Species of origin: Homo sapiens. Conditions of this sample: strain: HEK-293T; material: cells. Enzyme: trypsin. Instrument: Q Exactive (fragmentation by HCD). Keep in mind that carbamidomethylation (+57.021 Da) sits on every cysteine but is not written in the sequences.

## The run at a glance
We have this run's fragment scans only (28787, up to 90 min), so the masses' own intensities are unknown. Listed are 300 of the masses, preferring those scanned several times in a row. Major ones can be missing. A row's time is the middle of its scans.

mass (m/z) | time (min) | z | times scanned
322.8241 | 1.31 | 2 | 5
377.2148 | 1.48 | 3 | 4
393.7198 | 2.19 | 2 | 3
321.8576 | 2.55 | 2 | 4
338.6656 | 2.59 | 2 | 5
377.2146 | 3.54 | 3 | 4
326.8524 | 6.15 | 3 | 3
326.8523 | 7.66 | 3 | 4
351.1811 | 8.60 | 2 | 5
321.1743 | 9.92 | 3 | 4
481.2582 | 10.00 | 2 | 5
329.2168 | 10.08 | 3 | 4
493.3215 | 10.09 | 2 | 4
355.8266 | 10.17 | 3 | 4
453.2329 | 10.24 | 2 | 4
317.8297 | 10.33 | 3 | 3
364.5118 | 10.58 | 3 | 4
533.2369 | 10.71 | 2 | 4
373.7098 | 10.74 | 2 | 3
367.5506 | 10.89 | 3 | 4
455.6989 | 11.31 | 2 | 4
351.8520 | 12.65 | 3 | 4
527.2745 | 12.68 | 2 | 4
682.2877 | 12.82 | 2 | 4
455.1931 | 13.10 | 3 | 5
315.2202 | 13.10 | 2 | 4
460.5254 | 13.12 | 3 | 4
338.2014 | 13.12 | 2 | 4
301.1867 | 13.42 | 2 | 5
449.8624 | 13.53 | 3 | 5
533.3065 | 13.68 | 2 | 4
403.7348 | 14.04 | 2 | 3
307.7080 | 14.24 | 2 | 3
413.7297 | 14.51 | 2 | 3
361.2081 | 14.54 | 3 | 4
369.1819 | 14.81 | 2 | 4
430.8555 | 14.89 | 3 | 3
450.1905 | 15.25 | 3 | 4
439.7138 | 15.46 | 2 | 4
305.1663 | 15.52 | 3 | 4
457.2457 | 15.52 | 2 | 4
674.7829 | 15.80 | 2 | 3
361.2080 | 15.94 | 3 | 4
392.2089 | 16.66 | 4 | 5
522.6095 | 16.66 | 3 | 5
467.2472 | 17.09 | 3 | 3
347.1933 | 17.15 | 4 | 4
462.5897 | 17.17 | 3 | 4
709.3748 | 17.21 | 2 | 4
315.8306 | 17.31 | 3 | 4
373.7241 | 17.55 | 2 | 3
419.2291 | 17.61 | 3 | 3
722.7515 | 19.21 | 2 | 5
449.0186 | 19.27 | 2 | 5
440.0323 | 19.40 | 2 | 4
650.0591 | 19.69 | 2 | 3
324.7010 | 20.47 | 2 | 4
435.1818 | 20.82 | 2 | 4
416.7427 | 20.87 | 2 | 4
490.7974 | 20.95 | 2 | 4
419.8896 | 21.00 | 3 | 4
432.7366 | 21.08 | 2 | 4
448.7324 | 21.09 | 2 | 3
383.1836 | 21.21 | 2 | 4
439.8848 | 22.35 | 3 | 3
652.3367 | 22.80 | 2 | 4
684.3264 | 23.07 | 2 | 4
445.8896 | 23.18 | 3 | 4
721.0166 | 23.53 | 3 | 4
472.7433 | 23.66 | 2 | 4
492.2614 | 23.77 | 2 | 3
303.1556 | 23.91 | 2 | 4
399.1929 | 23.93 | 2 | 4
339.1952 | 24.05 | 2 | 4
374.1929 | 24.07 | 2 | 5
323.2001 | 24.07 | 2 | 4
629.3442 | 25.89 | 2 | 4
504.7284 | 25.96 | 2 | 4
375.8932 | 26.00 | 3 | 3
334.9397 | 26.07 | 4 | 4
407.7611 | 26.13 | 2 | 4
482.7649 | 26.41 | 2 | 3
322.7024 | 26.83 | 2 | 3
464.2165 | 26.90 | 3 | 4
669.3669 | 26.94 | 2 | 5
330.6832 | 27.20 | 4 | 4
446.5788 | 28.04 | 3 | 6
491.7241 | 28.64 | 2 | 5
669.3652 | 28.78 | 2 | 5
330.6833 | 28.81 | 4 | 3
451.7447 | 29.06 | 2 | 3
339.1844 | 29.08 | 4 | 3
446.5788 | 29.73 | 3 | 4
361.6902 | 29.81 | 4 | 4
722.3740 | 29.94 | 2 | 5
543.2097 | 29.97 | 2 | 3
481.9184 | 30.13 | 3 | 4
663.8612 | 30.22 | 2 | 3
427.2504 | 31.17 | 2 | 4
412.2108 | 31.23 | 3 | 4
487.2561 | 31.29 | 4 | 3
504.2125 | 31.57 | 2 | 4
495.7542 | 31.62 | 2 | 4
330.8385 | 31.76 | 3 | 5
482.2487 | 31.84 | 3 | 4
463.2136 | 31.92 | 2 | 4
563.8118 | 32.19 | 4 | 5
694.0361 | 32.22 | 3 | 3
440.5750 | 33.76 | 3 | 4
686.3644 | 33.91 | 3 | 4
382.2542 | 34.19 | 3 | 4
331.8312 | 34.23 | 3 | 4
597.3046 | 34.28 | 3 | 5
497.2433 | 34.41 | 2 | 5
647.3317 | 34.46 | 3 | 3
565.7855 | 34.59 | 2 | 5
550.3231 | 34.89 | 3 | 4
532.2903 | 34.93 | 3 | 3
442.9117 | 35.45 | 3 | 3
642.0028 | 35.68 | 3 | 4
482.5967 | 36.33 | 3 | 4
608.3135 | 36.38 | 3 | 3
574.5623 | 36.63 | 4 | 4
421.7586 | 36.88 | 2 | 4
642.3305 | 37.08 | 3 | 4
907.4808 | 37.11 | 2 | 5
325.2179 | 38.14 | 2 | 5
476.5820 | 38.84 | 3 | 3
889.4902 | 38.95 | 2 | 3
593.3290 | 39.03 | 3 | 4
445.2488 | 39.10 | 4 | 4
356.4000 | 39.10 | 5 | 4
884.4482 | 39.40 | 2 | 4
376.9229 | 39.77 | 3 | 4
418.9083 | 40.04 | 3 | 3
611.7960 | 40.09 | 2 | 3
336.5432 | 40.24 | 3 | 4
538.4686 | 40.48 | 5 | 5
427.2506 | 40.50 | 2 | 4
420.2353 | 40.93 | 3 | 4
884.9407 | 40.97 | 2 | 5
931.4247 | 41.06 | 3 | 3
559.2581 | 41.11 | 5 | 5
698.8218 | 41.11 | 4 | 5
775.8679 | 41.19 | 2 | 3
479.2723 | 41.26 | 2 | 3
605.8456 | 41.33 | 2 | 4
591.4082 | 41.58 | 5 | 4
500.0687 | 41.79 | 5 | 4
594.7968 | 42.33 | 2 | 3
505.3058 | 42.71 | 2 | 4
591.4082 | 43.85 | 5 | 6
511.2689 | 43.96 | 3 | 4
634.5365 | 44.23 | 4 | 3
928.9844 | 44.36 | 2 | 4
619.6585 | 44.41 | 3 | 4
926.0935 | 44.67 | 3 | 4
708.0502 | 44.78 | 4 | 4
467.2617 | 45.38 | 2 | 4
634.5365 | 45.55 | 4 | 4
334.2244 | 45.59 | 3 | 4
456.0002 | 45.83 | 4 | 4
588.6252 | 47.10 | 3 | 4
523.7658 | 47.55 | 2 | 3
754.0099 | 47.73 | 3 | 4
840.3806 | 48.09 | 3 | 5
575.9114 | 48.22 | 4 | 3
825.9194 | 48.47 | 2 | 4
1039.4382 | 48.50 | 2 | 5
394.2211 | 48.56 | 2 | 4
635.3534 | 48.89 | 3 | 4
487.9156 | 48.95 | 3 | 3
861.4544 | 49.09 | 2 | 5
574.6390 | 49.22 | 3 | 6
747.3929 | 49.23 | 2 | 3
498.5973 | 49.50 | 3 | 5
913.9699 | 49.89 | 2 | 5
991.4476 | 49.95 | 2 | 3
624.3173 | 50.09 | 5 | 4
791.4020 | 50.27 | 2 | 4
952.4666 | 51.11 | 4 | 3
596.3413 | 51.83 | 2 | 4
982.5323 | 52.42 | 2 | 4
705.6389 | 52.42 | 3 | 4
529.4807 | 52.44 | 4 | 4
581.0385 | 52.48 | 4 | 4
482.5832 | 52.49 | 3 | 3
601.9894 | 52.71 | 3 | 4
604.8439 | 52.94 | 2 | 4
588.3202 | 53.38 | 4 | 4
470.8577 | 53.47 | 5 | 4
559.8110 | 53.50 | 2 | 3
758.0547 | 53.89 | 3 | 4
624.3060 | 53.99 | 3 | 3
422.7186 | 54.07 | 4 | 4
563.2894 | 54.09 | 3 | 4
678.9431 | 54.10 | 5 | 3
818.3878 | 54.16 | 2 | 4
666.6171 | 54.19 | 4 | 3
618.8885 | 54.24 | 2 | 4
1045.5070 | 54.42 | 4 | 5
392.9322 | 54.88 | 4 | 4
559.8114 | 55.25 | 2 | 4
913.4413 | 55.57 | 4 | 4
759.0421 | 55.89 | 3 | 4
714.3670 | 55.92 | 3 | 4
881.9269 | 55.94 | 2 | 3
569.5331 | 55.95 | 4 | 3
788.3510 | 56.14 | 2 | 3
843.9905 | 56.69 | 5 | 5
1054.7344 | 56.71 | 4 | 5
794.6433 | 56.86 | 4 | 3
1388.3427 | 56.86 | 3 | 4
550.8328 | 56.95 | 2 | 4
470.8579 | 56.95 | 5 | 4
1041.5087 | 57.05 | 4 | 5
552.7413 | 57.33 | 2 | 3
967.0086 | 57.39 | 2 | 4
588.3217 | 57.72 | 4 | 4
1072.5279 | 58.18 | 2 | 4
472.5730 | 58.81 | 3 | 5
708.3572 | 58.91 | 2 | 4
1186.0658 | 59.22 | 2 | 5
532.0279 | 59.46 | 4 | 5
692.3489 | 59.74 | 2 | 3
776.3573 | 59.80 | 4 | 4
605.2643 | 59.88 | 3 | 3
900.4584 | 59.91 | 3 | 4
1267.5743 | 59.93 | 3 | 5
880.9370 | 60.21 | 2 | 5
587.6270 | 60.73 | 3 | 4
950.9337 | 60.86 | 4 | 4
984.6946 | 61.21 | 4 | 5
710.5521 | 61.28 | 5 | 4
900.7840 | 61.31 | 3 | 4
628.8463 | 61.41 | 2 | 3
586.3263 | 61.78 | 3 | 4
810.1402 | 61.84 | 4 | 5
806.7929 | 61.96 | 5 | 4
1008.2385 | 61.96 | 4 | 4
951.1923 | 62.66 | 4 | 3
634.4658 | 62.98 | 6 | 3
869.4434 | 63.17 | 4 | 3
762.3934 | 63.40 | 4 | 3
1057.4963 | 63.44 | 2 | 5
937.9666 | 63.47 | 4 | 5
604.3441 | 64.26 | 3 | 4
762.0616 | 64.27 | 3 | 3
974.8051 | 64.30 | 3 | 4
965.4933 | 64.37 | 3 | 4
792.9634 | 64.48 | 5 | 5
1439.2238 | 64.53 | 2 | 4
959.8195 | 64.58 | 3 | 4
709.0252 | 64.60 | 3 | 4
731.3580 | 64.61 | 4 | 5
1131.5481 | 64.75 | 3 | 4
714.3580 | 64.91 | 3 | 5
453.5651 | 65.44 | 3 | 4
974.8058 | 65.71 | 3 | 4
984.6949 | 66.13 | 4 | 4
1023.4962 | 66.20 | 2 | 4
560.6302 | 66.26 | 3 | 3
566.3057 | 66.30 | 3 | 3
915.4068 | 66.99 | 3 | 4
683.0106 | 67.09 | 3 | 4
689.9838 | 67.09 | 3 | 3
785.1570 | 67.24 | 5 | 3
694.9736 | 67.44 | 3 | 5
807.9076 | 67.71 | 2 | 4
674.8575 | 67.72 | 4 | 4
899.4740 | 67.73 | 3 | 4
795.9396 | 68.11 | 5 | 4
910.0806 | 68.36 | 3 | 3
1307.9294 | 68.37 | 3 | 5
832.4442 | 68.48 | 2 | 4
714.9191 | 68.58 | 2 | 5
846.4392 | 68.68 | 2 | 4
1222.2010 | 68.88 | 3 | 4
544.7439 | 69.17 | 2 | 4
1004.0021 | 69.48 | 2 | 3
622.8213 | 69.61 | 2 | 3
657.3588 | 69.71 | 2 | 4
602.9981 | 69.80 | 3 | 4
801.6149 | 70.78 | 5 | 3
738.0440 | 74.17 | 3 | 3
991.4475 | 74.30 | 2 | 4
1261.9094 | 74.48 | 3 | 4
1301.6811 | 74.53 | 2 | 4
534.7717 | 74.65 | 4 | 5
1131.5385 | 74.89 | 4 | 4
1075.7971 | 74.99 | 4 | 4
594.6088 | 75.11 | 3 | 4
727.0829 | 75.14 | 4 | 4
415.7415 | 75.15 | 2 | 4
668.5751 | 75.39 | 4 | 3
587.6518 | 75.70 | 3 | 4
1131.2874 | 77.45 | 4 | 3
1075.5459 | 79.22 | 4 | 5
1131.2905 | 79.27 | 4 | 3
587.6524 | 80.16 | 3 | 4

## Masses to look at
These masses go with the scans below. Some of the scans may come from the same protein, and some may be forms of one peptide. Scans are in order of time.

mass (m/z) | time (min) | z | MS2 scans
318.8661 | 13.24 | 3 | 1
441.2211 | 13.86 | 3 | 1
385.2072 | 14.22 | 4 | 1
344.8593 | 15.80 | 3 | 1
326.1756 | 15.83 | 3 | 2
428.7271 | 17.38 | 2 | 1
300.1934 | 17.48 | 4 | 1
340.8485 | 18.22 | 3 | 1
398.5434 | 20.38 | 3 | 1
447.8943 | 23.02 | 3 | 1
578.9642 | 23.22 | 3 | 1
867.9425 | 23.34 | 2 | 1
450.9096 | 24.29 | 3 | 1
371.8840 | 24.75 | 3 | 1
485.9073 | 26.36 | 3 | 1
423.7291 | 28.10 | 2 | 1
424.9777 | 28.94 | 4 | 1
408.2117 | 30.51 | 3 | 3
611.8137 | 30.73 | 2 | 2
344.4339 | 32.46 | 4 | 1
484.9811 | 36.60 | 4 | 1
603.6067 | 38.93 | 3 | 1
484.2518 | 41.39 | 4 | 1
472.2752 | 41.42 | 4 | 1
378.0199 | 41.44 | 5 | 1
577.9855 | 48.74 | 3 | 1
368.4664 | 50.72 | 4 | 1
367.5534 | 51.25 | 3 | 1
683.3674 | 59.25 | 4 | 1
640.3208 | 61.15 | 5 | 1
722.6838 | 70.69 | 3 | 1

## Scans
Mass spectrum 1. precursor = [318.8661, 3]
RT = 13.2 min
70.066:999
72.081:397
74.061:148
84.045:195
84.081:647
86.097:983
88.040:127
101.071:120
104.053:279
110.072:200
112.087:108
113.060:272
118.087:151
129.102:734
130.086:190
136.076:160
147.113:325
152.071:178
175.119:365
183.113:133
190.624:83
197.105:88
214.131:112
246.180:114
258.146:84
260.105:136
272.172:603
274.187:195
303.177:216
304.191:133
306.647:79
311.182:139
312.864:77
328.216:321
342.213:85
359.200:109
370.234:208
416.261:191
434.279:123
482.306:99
Assigned peaks:
mz,ion
175.119,y1
272.172,y2
482.306,y4
370.234,y6^2
434.279,y7^2
342.213,b6^2
312.864,precursor-18^3
70.066,immonium P
74.061,immonium T
84.081,immonium K-17
86.097,immonium L/I
112.087,immonium R-17
Candidates, best first: {"SKRTPLPR": "confident, 99%"}

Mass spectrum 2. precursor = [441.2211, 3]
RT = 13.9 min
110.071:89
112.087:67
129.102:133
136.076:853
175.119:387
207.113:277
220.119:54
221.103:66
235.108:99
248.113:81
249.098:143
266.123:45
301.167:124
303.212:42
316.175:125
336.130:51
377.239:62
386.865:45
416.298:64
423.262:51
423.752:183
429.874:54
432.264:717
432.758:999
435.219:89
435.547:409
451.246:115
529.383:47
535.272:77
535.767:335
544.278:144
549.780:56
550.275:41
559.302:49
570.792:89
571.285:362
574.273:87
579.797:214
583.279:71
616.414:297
Assigned peaks:
mz,ion
175.119,y1
316.175,y4^2
451.246,y6^2
544.278,y8^2
579.797,y9^2
386.865,y9^3
235.108,b2
574.273,b9^2
535.272,y8-18^2
535.767,y8-17^2
570.792,y9-18^2
571.285,y9-17^2
207.113,a2
435.219,precursor-18^3
435.547,precursor-17^3
110.071,immonium H
112.087,immonium R-17
136.076,immonium Y
Candidates, best first: {"YAADRNHYRR": "confident, 99%"}

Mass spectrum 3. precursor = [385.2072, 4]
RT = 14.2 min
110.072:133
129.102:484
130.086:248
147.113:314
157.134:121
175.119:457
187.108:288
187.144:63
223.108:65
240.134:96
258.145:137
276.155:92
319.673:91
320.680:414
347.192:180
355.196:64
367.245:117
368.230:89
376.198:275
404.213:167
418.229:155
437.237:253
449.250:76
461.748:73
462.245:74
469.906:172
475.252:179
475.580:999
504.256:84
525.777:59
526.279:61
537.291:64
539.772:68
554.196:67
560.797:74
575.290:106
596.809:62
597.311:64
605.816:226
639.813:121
Assigned peaks:
mz,ion
147.113,y1
276.155,y2
347.192,y3
418.229,y4
475.252,y5
537.291,y10^2
605.816,y11^2
404.213,y11^3
437.237,y12^3
475.580,y13^3
355.196,b9^3
560.797,b10^2
129.102,y1-18
130.086,y1-17
258.145,y2-18
596.809,y11-18^2
110.072,immonium H
597.311,y11-18^2+i
Candidates, best first: {"IDVHRKENAGAAEK": "confident, 99%"}

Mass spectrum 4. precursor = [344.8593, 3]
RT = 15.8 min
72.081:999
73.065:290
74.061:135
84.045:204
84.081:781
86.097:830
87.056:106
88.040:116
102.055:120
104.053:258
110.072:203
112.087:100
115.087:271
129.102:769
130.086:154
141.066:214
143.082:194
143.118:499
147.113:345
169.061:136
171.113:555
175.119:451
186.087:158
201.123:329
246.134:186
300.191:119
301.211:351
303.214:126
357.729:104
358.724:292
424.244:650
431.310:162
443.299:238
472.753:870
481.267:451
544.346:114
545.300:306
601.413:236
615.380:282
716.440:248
Assigned peaks:
mz,ion
175.119,y1
303.214,y2
431.310,y3
601.413,y5
301.211,y5^2
716.440,y6
358.724,y6^2
424.244,y7^2
481.267,y8^2
186.087,b2
472.753,y8-17^2
169.061,b2-17
143.118,GL-28 internal
171.113,GL internal
84.081,immonium K-17
86.097,immonium L/I
87.056,immonium N
88.040,immonium D
104.053,immonium M
112.087,immonium R-17
Candidates, best first: {"ANMDGLKKR": "confident, 99%"}

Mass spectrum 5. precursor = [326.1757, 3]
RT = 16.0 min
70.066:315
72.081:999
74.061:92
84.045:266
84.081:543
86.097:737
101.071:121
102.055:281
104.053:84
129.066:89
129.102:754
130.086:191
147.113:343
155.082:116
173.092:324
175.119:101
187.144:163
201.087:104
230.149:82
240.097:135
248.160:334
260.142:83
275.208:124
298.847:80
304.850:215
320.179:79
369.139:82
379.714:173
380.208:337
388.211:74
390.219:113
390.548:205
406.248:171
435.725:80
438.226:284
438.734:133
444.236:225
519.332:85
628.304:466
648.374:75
Assigned peaks:
mz,ion
147.113,y1
74.061,y1^2
275.208,y2
406.248,y3
519.332,y4
648.374,y5
201.087,b2
129.102,y1-18
130.086,y1-17
379.714,y6-18^2
380.208,y6-17^2
444.236,y7-18^2
173.092,a2
84.045,immonium E-18
84.081,immonium K-17
86.097,immonium L/I
101.071,immonium Q
102.055,immonium E
104.053,immonium M
Candidates, best first: {"AEQEIMKK": "confident, 99%"}

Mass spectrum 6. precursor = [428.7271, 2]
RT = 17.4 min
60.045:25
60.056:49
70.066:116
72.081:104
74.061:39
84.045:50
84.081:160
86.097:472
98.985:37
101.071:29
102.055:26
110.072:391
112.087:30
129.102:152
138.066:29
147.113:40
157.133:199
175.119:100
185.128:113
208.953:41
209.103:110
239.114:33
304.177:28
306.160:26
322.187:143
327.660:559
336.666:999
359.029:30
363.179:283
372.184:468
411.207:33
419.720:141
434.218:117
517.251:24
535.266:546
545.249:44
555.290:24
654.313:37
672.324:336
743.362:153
Assigned peaks:
mz,ion
175.119,y1
434.218,y3
535.266,y4
322.187,b3
517.251,y4-18
304.177,b3-18
419.720,precursor-18^2
72.081,immonium V
74.061,immonium T
86.097,immonium L/I
110.072,immonium H
112.087,immonium R-17
Candidates, best first: {"HIATVCR": "tentative, 45%", "IHATVCR": "doubtful, 20%", "none of these": "doubtful, 35%"}
The order of two neighbouring residues is in doubt.

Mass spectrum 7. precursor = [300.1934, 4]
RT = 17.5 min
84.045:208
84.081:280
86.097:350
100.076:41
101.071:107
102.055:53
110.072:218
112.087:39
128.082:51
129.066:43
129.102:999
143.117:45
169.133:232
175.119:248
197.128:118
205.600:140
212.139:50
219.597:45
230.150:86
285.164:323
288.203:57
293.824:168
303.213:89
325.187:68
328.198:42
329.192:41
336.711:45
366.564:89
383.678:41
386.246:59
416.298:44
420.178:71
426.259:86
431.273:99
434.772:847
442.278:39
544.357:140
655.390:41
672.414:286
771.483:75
Assigned peaks:
mz,ion
175.119,y1
303.213,y2
431.273,y3
544.357,y4
672.414,y5
336.711,y5^2
771.483,y6
386.246,y6^2
434.772,y7^2
366.564,y9^3
655.390,y5-17
328.198,y5-17^2
426.259,y7-17^2
169.133,PV-28 internal
197.128,PV internal
212.139,TK-18 internal
230.150,TK internal
325.187,PVQ internal
84.045,immonium Q-17
84.081,immonium K-17
86.097,immonium L/I
101.071,immonium Q
112.087,immonium R-17
Candidates, best first: {"VTKPVQIQKR selected as M+1": "confident, 99%"}

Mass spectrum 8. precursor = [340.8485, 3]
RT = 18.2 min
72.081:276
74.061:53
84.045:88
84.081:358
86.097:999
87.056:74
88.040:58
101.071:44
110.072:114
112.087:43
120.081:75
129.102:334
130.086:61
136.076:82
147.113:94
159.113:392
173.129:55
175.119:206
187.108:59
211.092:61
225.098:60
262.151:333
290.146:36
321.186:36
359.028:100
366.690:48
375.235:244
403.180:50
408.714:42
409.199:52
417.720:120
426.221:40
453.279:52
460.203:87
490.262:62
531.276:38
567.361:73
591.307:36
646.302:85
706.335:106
Assigned peaks:
mz,ion
175.119,y1
262.151,y2
375.235,y3
490.262,y4
591.307,y5
706.335,y6
417.720,y7^2
187.108,b2
531.276,b5
646.302,b6
408.714,y7-18^2
159.113,a2
460.203,KDTD internal
72.081,immonium V
74.061,immonium T
84.081,immonium K-17
86.097,immonium L/I
88.040,immonium D
112.087,immonium R-17
Candidates, best first: {"SVKDTDLSR": "confident, 99%"}

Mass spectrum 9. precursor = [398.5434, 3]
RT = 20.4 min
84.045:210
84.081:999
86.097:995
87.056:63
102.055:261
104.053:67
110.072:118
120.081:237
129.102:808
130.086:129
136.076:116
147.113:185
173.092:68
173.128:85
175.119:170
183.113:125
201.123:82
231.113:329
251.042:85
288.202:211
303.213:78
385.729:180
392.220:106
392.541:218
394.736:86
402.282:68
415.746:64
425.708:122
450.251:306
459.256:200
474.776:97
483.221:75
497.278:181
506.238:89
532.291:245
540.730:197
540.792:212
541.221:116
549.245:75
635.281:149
Assigned peaks:
mz,ion
175.119,y1
303.213,y2
402.282,y3
394.736,y6^2
459.256,y7^2
385.729,y6-18^2
450.251,y7-18^2
102.055,a1
392.541,precursor-18^3
84.045,immonium E-18
84.081,immonium K-17
120.081,immonium F
Candidates, best first: {"EFEEEKVKR": "confident, 98%"}

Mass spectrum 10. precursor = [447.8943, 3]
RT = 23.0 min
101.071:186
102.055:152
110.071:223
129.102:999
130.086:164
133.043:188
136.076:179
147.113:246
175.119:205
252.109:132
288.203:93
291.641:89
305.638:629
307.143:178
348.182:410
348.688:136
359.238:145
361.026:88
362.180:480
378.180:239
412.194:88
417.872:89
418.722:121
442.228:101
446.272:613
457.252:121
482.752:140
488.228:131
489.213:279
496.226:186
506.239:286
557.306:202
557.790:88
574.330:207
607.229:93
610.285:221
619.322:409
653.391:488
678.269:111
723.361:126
Assigned peaks:
mz,ion
147.113,y1
307.143,y2
378.180,y3
506.239,y4
619.322,y5
496.226,b4
305.638,b5^2
362.180,b6^2
418.722,b7^2
482.752,b8^2
129.102,y1-18
130.086,y1-17
488.228,y4-18
489.213,y4-17
252.109,HN internal
101.071,immonium Q
110.071,immonium H
133.043,immonium C(cam)
Candidates, best first: {"SDRHNLLQACK": "confident, 99%"}

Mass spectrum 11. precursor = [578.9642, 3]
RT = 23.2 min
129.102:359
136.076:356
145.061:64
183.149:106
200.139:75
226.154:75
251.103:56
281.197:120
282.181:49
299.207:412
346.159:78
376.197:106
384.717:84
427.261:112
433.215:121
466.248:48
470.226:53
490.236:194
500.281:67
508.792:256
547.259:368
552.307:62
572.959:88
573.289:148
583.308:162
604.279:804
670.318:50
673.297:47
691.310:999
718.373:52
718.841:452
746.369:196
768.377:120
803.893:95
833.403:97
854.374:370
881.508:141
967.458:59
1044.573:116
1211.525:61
Assigned peaks:
mz,ion
376.197,y4
433.215,y5
490.236,y6
547.259,y7
604.279,y8
691.310,y9
346.159,y9^2
854.374,y10
967.458,y11
1211.525,y13
670.318,y14^2
718.841,y15^2
768.377,y16^2
803.893,y17^2
200.139,b2
299.207,b3
384.717,b7^2
881.508,b8
1044.573,b9
673.297,y9-18
281.197,b3-18
282.181,b3-17
572.959,precursor-18^3
573.289,precursor-17^3
145.061,SG internal
226.154,PK internal
251.103,YS internal
470.226,PKED internal
583.308,PKEDI internal
746.369,PKEDIY internal
136.076,immonium Y
Candidates, best first: {"KAVPKEDIYSGGGGGGSR": "confident, 99%"}

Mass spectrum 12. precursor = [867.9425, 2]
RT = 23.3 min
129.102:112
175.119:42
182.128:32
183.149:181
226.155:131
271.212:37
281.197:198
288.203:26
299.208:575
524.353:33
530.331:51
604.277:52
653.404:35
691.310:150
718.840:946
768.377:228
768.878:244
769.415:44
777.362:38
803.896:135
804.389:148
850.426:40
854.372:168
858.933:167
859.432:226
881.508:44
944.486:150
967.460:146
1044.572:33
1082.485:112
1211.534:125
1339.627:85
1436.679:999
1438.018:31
Same neutral mass as scan 11, in a different charge state and at about the same time. Recurring here: that scan's y8, y9, y10, y11, y13, y15^2, y16^2 and y17^2.
Assigned peaks:
mz,ion
175.119,y1
604.277,y8
691.310,y9
854.372,y10
967.460,y11
1082.485,y12
1211.534,y13
1339.627,y14
1436.679,y15
718.840,y15^2
768.377,y16^2
803.896,y17^2
299.208,b3
524.353,b5
653.404,b6
881.508,b8
1044.572,b9
182.128,b2-18
281.197,b3-18
271.212,a3
858.933,precursor-18^2
859.432,precursor-17^2
226.155,PK internal
768.878,y16^2+i
Candidates, best first: {"KAVPKEDIYSGGGGGGSR": "confident, 99%"}

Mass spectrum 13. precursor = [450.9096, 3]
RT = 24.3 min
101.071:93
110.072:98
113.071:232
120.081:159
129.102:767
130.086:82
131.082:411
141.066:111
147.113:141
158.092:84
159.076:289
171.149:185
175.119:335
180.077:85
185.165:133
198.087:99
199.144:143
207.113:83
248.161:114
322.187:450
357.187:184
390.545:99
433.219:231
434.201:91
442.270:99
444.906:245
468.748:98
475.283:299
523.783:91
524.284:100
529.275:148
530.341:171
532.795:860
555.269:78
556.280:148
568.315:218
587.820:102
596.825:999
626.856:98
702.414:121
Assigned peaks:
mz,ion
147.113,y1
530.341,y4
475.283,y8^2
532.795,y9^2
568.315,y10^2
596.825,y11^2
159.076,b2
129.102,y1-18
130.086,y1-17
524.284,y9-17^2
587.820,y11-18^2
141.066,b2-18
198.087,b3-18
131.082,a2
444.906,precursor-18^3
120.081,immonium F
Candidates, best first: {"GTGAN(+0.98)GSFKLNRK": "confident, 99%"}

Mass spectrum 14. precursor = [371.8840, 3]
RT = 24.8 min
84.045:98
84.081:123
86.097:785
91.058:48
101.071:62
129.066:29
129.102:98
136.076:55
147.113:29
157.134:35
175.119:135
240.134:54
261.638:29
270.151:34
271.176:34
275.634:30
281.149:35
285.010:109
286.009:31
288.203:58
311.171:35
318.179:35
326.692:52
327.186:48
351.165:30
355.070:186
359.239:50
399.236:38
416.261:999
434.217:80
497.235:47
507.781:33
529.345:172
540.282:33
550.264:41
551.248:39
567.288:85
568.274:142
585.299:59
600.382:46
Assigned peaks:
mz,ion
175.119,y1
288.203,y2
359.239,y3
416.261,y4
529.345,y5
600.382,y6
585.299,b5
271.176,y2-17
399.236,y4-17
240.134,b2-17
497.235,b4-17
567.288,b5-18
568.274,b5-17
101.071,a1
129.066,GA internal
84.045,immonium E-18
84.081,immonium K-17
86.097,immonium L/I
Candidates, best first: {"QKEQAIGAIR": "confident, 99%"}

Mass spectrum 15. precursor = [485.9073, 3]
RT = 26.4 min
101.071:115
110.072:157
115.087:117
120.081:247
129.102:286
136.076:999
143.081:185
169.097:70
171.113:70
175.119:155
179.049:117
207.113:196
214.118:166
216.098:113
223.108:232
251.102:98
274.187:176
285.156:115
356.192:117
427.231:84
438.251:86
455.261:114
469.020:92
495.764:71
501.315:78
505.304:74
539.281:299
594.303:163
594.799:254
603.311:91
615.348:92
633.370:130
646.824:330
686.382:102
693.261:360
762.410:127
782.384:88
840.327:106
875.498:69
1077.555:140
Assigned peaks:
mz,ion
175.119,y1
505.304,y4
633.370,y5
762.410,y6
875.498,y7
438.251,y7^2
495.764,y8^2
1077.555,y9
539.281,y9^2
603.311,y10^2
646.824,y11^2
251.102,b2
594.303,y10-18^2
594.799,y10-17^2
223.108,a2
216.098,SQ internal
101.071,immonium Q
136.076,immonium Y
Candidates, best first: {"YSQSDLEQTKTR": "confident, 99%"}

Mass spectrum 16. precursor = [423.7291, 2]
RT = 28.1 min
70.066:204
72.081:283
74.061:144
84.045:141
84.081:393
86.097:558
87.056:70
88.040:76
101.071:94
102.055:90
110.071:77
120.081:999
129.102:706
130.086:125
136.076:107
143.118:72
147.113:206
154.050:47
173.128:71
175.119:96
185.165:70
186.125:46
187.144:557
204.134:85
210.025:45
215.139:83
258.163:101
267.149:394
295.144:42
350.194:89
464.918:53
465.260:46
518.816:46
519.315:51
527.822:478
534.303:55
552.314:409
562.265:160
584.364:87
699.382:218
Assigned peaks:
mz,ion
147.113,y1
204.134,y2
552.314,y5
699.382,y6
350.194,y6^2
295.144,b2
129.102,y1-18
130.086,y1-17
186.125,y2-18
267.149,a2
84.081,immonium K-17
120.081,immonium F
136.076,immonium Y
Candidates, best first: {"FFKGYGK": "fairly confident, 90%"}

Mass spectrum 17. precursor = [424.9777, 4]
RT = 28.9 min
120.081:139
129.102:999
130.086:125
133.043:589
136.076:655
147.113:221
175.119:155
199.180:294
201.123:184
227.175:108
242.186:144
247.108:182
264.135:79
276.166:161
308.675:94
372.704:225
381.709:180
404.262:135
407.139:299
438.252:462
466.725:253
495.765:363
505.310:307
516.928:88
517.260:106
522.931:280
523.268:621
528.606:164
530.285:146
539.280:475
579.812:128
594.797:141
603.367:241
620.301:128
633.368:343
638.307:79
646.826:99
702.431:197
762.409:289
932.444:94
Relative to scan 15, the neutral mass is about 241.18 Da heavier. Recurring here: that scan's y1, y4, y5, y6, y7^2, y8^2, y9^2 and y11^2.
Assigned peaks:
mz,ion
175.119,y1
276.166,y2
404.262,y3
505.310,y4
633.368,y5
762.409,y6
381.709,y6^2
438.252,y7^2
495.765,y8^2
539.280,y9^2
646.826,y11^2
528.606,y13^3
242.186,b2
308.675,y5-17^2
372.704,y6-18^2
594.797,y10-17^2
136.076,immonium Y
Candidates, best first: {"LKYSQSDLEQTKTR": "confident, 99%"}

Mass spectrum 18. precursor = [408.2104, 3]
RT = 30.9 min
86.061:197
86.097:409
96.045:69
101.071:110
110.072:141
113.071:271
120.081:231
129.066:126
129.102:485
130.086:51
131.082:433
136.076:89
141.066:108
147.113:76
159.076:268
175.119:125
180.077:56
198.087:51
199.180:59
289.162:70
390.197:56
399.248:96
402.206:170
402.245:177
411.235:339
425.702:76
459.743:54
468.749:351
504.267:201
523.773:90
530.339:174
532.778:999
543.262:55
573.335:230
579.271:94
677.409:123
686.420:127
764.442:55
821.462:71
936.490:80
Against scan 13, this peptide measures about 128.10 Da lighter. The peaks in common include scan 13's b2. Moved by the same mass, divided by the ion's charge: scan 13's y4 to 402.245 (y3 here), y8^2 to 411.235 (y7^2 here), y9^2 to 468.749 (y8^2 here), y10^2 to 504.267 (y9^2 here), y11^2 to 532.778 (y10^2 here).
Assigned peaks:
mz,ion
175.119,y1
289.162,y2
402.245,y3
530.339,y4
677.409,y5
764.442,y6
821.462,y7
411.235,y7^2
936.490,y8
468.749,y8^2
504.267,y9^2
532.778,y10^2
159.076,b2
459.743,y8-18^2
523.773,y10-18^2
141.066,b2-18
198.087,b3-18
131.082,a2
402.206,precursor-18^3
101.071,GA-28 internal
129.066,GA internal
86.097,immonium L/I
120.081,immonium F
Candidates, best first: {"GTGAN(+0.98)GSFKLNR": "confident, 99%"}

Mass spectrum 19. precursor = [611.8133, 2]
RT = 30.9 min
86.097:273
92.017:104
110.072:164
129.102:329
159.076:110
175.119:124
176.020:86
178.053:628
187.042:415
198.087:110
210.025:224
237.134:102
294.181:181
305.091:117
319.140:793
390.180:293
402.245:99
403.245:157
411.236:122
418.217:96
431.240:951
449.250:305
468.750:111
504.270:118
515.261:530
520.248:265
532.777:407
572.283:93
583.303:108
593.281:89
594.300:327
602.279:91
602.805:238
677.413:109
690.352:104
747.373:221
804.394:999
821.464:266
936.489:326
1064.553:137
Same neutral mass as scan 18, in a different charge state and at about the same time. Recurring here: that scan's y3, y5, y7, y7^2, y8, y8^2, y9^2 and y10^2.
Assigned peaks:
mz,ion
175.119,y1
402.245,y3
677.413,y5
821.464,y7
411.236,y7^2
936.489,y8
468.750,y8^2
504.270,y9^2
1064.553,y10
532.777,y10^2
583.303,y11^2
159.076,b2
198.087,b3-18
602.805,precursor-18^2
86.097,immonium L/I
Candidates, best first: {"GTGAN(+0.98)GSFKLNR": "confident, 99%"}

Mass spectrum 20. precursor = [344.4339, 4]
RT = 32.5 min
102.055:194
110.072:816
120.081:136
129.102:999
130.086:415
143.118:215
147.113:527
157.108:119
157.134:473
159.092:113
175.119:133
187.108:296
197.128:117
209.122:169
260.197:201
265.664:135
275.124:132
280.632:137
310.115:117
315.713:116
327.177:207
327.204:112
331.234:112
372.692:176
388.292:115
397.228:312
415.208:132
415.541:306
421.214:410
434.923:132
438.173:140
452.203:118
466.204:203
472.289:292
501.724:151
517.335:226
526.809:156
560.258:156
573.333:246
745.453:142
Assigned peaks:
mz,ion
147.113,y1
260.197,y2
331.234,y3
421.214,y11^3
129.102,y1-18
130.086,y1-17
310.115,N(+0.98)GH internal
438.173,N(+0.98)GHQ internal
102.055,immonium E
110.072,immonium H
Candidates, best first: {"LN(+0.98)GHQLENHALK": "leaning, 65%", "LNGHQLEN(+0.98)HALK": "doubtful, 5%", "none of these": "doubtful, 30%"}
The peaks do not settle the modification site.

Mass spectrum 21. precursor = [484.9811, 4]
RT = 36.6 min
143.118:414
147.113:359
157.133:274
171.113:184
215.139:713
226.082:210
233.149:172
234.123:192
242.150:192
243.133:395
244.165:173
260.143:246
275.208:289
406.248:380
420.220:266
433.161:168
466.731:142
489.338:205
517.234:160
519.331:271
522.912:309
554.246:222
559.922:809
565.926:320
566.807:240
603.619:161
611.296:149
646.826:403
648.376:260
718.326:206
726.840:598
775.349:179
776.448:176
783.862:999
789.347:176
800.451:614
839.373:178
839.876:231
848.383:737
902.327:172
Against scan 5, the neutral mass is about 960.39 Da heavier. The peaks in common include scan 5's y1, y2, y3, y4 and y5.
Assigned peaks:
mz,ion
147.113,y1
275.208,y2
406.248,y3
519.331,y4
648.376,y5
566.807,y9^2
646.826,y10^2
726.840,y11^2
783.862,y12^2
522.912,y12^3
848.383,y13^2
565.926,y13^3
603.619,y14^3
242.150,b3
718.326,y11-17^2
775.349,y12-17^2
839.373,y13-18^2
839.876,y13-17^2
215.139,IE-28 internal
243.133,IE internal
260.143,MK internal
Candidates, best first: {"GAIENCCRAEQEIMKK": "confident, 99%"}

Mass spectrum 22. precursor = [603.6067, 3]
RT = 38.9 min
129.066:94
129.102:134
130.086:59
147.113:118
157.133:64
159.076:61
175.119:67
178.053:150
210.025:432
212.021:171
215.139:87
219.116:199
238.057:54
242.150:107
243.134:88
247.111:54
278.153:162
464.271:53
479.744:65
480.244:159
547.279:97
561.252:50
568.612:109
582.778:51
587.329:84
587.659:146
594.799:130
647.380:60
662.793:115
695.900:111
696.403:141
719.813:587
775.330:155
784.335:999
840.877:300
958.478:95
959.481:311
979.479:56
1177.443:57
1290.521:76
Against scan 21, this peptide measures about 128.10 Da lighter. Shared peaks include that scan's b3 and y1. Shifted by that mass, divided by the ion's charge: that scan's y3 to 278.153 (y2 here), y10^2 to 582.778 (y9^2 here), y11^2 to 662.793 (y10^2 here), y12^2 to 719.813 (y11^2 here), y13^2 to 784.335 (y12^2 here).
Assigned peaks:
mz,ion
147.113,y1
278.153,y2
582.778,y9^2
662.793,y10^2
719.813,y11^2
784.335,y12^2
840.877,y13^2
129.066,b2
242.150,b3
129.102,y1-18
130.086,y1-17
775.330,y12-18^2
215.139,IE-28 internal
243.134,IE internal
Candidates, best first: {"GAIENCCRAEQEIMK": "confident, 99%"}

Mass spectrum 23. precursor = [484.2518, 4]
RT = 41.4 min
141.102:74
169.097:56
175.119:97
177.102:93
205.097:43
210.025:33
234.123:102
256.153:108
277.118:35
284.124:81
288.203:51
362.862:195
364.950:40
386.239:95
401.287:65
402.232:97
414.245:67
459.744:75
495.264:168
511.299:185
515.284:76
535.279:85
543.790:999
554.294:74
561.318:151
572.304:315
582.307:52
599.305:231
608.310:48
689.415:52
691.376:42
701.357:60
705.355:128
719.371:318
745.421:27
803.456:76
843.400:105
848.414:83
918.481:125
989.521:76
Assigned peaks:
mz,ion
175.119,y1
288.203,y2
401.287,y3
561.318,y4
689.415,y5
803.456,y6
402.232,y6^2
918.481,y7
459.744,y7^2
989.521,y8
495.264,y8^2
543.790,y9^2
362.862,y9^3
608.310,y10^2
386.239,b4
515.284,b5
572.304,b6
719.371,b7
848.414,b8
535.279,y9-17^2
599.305,y10-18^2
169.097,b2-17
554.294,b6-18
701.357,b7-18
691.376,a7
177.102,GF-28 internal
205.097,GF internal
277.118,FE internal
284.124,PAD internal
Candidates, best first: {"KGTVEGFEPADNKCLLR": "confident, 99%"}

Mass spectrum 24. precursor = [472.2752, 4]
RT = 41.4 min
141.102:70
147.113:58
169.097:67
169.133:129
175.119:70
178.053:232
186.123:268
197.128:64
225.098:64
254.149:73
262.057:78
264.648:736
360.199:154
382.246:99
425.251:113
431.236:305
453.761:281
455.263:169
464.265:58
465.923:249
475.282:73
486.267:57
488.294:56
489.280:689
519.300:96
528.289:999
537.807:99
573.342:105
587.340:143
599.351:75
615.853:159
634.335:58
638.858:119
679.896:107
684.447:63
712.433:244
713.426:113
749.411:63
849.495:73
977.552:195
Assigned peaks:
mz,ion
175.119,y1
360.199,y3
431.236,y4
528.289,y5
264.648,y5^2
455.263,y9^2
519.300,y11^2
186.123,b3^2
486.267,b4
599.351,b5
712.433,b6
849.495,b7
425.251,b7^2
453.761,b8^2
977.552,b9
489.280,b9^2
537.807,b10^2
587.340,b11^2
615.853,b12^2
679.896,b13^2
749.411,y15-18^2
197.128,b2-18
141.102,AP-28 internal
169.097,AP internal
254.149,PVG internal
382.246,PVGK internal
Candidates, best first: {"TLRDLIHGAPVGKPAANR": "confident, 99%"}

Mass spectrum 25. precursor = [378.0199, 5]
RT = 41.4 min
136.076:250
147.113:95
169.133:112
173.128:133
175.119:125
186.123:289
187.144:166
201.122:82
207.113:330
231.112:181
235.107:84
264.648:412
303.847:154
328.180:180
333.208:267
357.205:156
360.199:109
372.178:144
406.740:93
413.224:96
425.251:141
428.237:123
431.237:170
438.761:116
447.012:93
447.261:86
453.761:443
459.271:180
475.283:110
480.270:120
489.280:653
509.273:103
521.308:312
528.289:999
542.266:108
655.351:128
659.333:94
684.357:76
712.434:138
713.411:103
Same neutral mass as scan 24, in a different charge state and at about the same time. Shared peaks include that scan's b7^2, b8^2, b9^2, y1, y3, y4, y5 and y5^2.
Assigned peaks:
mz,ion
175.119,y1
360.199,y3
431.237,y4
528.289,y5
264.648,y5^2
713.411,y7
357.205,y7^2
406.740,y8^2
303.847,y9^3
186.123,b3^2
712.434,b6
425.251,b7^2
453.761,b8^2
489.280,b9^2
413.224,y4-18
480.270,b9-18^2
187.144,a2
Candidates, best first: {"TLRDLIHGAPVGKPAANR": "confident, 99%"}

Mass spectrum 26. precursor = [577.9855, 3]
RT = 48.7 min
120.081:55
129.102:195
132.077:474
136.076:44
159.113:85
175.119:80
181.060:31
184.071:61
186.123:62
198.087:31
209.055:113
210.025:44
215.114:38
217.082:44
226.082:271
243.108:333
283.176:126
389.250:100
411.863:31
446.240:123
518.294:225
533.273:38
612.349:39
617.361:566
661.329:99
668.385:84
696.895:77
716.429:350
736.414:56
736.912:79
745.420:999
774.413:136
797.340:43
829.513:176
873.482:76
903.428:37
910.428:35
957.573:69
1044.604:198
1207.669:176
Assigned peaks:
mz,ion
175.119,y1
389.250,y3
518.294,y4
617.361,y5
716.429,y6
829.513,y7
957.573,y8
1044.604,y9
1207.669,y10
668.385,y11^2
696.895,y12^2
745.420,y13^2
243.108,b2
903.428,b8
186.123,y3-18^2
736.414,y13-18^2
736.912,y13-17^2
226.082,b2-17
215.114,a2
283.176,PGK internal
446.240,PGKY internal
533.273,PGKYS internal
661.329,PGKYSQ internal
136.076,immonium Y
Candidates, best first: {"NQPGKYSQLVVETIR": "confident, 99%"}

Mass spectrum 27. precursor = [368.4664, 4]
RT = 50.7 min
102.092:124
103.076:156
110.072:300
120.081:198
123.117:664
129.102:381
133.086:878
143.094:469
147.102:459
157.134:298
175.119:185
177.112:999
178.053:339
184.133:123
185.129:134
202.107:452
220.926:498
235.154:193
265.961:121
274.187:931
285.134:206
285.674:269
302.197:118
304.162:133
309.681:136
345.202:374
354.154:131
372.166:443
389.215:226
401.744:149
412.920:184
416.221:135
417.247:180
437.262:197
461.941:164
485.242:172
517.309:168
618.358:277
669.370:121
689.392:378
Assigned peaks:
mz,ion
175.119,y1
274.187,y2
389.215,y3
517.309,y4
618.358,y5
309.681,y5^2
689.392,y6
345.202,y6^2
401.744,y7^2
437.262,y8^2
412.920,y11^3
461.941,y12^3
372.166,b3
485.242,b4
669.370,b6
354.154,b3-18
110.072,immonium H
120.081,immonium F
Candidates, best first: {"SFHILAIATKDVR": "confident, 99%"}

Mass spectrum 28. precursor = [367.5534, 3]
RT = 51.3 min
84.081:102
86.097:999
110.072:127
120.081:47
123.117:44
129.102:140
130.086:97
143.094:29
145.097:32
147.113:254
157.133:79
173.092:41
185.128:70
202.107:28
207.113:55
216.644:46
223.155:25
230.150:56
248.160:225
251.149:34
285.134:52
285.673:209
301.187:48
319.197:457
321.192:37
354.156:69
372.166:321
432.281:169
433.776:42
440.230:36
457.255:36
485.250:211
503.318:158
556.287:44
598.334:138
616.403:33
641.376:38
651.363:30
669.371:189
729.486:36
Compared with scan 27, the neutral mass is about 370.20 Da lighter. The peaks in common include scan 27's b3, b4 and b6. Moved by the same mass, divided by the ion's charge: that scan's y4 to 147.113 (y1 here), y5 to 248.160 (y2 here), y6 to 319.197 (y3 here), y7^2 to 216.644 (y4^2 here).
Assigned peaks:
mz,ion
147.113,y1
248.160,y2
319.197,y3
432.281,y4
216.644,y4^2
503.318,y5
616.403,y6
729.486,y7
433.776,y8^2
372.166,b3
485.250,b4
598.334,b5
669.371,b6
129.102,y1-18
130.086,y1-17
230.150,y2-18
301.187,y3-18
354.156,b3-18
651.363,b6-18
207.113,a2
457.255,a4
641.376,a6
145.097,AT-28 internal
157.133,LA-28 internal
173.092,AT internal
185.128,LA internal
223.155,HI-28 internal
251.149,HI internal
285.134,FH internal
84.081,immonium K-17
86.097,immonium L/I
110.072,immonium H
120.081,immonium F
Candidates, best first: {"SFHILAIATK": "confident, 99%"}

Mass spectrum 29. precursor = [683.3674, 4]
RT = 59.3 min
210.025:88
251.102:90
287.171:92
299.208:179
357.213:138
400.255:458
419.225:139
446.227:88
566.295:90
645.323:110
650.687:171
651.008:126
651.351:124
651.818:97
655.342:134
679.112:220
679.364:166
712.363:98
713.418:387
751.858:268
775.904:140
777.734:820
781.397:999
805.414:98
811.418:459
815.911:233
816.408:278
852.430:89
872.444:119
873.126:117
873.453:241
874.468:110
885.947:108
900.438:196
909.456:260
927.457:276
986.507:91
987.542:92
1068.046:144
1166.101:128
Assigned peaks:
mz,ion
781.397,y6
909.456,y7
651.818,y11^2
751.858,y13^2
815.911,y14^2
872.444,y15^2
986.507,y17^2
1068.046,y18^2
712.363,y18^3
1166.101,y20^2
777.734,y20^3
811.418,y21^3
873.126,y23^3
299.208,b3
400.255,b4
874.468,b8
987.542,b9
650.687,b18^3
446.227,y7-18^2
679.112,precursor-17^4
287.171,GKT internal
679.364,precursor-17^4+i
816.408,y14^2+i
873.453,y23^3+i
Candidates, best first: {"IGKTPVYDLLKAEGQAHQPNFTFR": "confident, 99%"}

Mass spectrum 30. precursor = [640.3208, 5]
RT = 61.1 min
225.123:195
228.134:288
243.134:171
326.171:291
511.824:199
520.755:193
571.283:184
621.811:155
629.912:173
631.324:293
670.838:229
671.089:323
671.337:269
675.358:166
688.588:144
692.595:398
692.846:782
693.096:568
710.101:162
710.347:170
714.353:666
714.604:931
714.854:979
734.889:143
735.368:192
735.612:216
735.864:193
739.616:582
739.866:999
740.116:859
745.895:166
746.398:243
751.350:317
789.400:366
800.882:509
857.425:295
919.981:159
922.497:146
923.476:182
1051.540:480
Assigned peaks:
mz,ion
675.358,y5
789.400,y6
520.755,y8^2
751.350,y12^2
800.882,y13^2
857.425,y14^2
243.134,b2
225.123,b2-18
326.171,b3-18
Candidates, best first: {"ELTSSGGPTKFEIHIVAQFDNHNSQVWR": "fairly confident, 90%"}

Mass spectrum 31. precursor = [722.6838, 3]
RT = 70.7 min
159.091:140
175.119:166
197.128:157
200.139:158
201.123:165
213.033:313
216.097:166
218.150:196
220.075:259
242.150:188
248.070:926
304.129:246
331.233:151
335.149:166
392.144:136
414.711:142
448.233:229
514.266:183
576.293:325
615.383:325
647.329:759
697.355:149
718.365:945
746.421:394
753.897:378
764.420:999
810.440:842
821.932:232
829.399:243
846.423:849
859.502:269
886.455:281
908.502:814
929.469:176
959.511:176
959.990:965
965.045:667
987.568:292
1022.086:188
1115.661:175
Assigned peaks:
mz,ion
218.150,y2
331.233,y3
615.383,y6
746.421,y7
859.502,y8
987.568,y9
1115.661,y10
764.420,y13^2
821.932,y14^2
886.455,y15^2
959.990,y16^2
248.070,b2
200.139,y2-18
201.123,y2-17
220.075,a2
392.144,FED internal
159.091,immonium W
Candidates, best first: {"SCFEDPEWKQLMGQVLAK": "confident, 99%"}

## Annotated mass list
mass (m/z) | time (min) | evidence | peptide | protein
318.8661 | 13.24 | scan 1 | SKRTPLPR | C8orf33
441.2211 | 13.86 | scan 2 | YAADRNHYRR | YBX1
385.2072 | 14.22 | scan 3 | IDVHRKENAGAAEK | IGF2BP1 (or a close relative)
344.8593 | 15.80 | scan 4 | ANMDGLKKR | SRP14
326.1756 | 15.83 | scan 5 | AEQEIMKK | IGF2BP1
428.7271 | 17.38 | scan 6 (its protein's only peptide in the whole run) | HIATVCR (only a guess) | EOGT, if the peptide is right (rests on one peptide)
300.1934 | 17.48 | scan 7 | VTKPVQIQKR selected as M+1 | RBM28
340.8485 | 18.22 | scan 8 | SVKDTDLSR | NEMF
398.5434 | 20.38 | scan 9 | EFEEEKVKR | SMC1A
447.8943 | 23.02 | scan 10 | SDRHNLLQACK | SMC1A
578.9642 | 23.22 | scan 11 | KAVPKEDIYSGGGGGGSR | HNRNPA0
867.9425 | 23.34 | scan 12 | KAVPKEDIYSGGGGGGSR | HNRNPA0
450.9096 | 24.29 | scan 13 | GTGAN(+0.98)GSFKLNRK | H1-10
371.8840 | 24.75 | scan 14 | QKEQAIGAIR | C8orf33
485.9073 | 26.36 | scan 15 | YSQSDLEQTKTR | SMC1A
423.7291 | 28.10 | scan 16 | FFKGYGK | SRSF4
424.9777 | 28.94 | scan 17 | LKYSQSDLEQTKTR | SMC1A
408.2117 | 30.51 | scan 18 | GTGAN(+0.98)GSFKLNR | H1-10
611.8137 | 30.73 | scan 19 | GTGAN(+0.98)GSFKLNR | H1-10
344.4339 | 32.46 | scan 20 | LN(+0.98)GHQLENHALK (uncertain) | IGF2BP1, if the peptide is right
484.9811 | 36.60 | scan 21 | GAIENCCRAEQEIMKK | IGF2BP1
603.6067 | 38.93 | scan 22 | GAIENCCRAEQEIMK | IGF2BP1
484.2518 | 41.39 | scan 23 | KGTVEGFEPADNKCLLR | SRP14
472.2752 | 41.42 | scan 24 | TLRDLIHGAPVGKPAANR | SMC1A
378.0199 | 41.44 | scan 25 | TLRDLIHGAPVGKPAANR | SMC1A
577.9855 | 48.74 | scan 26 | NQPGKYSQLVVETIR | H1-10
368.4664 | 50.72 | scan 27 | SFHILAIATKDVR | SEH1L
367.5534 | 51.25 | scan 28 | SFHILAIATK | SEH1L
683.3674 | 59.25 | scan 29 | IGKTPVYDLLKAEGQAHQPNFTFR | TARBP2
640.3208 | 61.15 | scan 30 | ELTSSGGPTKFEIHIVAQFDNHNSQVWR | SEH1L
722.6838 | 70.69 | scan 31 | SCFEDPEWKQLMGQVLAK | MYBBP1A

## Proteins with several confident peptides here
- Scans 1 and 14: 2 peptides of UPF0488 protein C8orf33 (C8orf33, Q9H7E9). These scans cover residues 134-143 and 147-154 of its 229 residues.
- Scans 3, 5, 21 and 22: 4 peptides of Insulin-like growth factor 2 mRNA-binding protein 1 (IGF2BP1, Q9NZI8). These scans cover residues 229-242 and 331-346 of its 577 residues. 1 of the peptides could also come from a close relative. Scan 20 may belong here too.
- Scans 4 and 23: 2 peptides of Signal recognition particle 14 kDa protein (SRP14, P37108). These scans cover residues 43-59 and 89-97 of its 136 residues.
- Scans 9, 10, 15, 17, 24 and 25: 5 peptides of Structural maintenance of chromosomes protein 1A (SMC1A, Q14683). These scans cover residues 60-77, 712-725, 791-799 and 924-934 of its 1233 residues.
- Scans 13, 18, 19 and 26: 3 peptides of Histone H1.10 (H1-10, Q92522). These scans cover residues 43-57 and 107-119 of its 213 residues.
- Scans 27, 28 and 30: 3 peptides of Nucleoporin SEH1 (SEH1L, Q96EE3). These scans cover residues 234-246 and 256-283 of its 360 residues.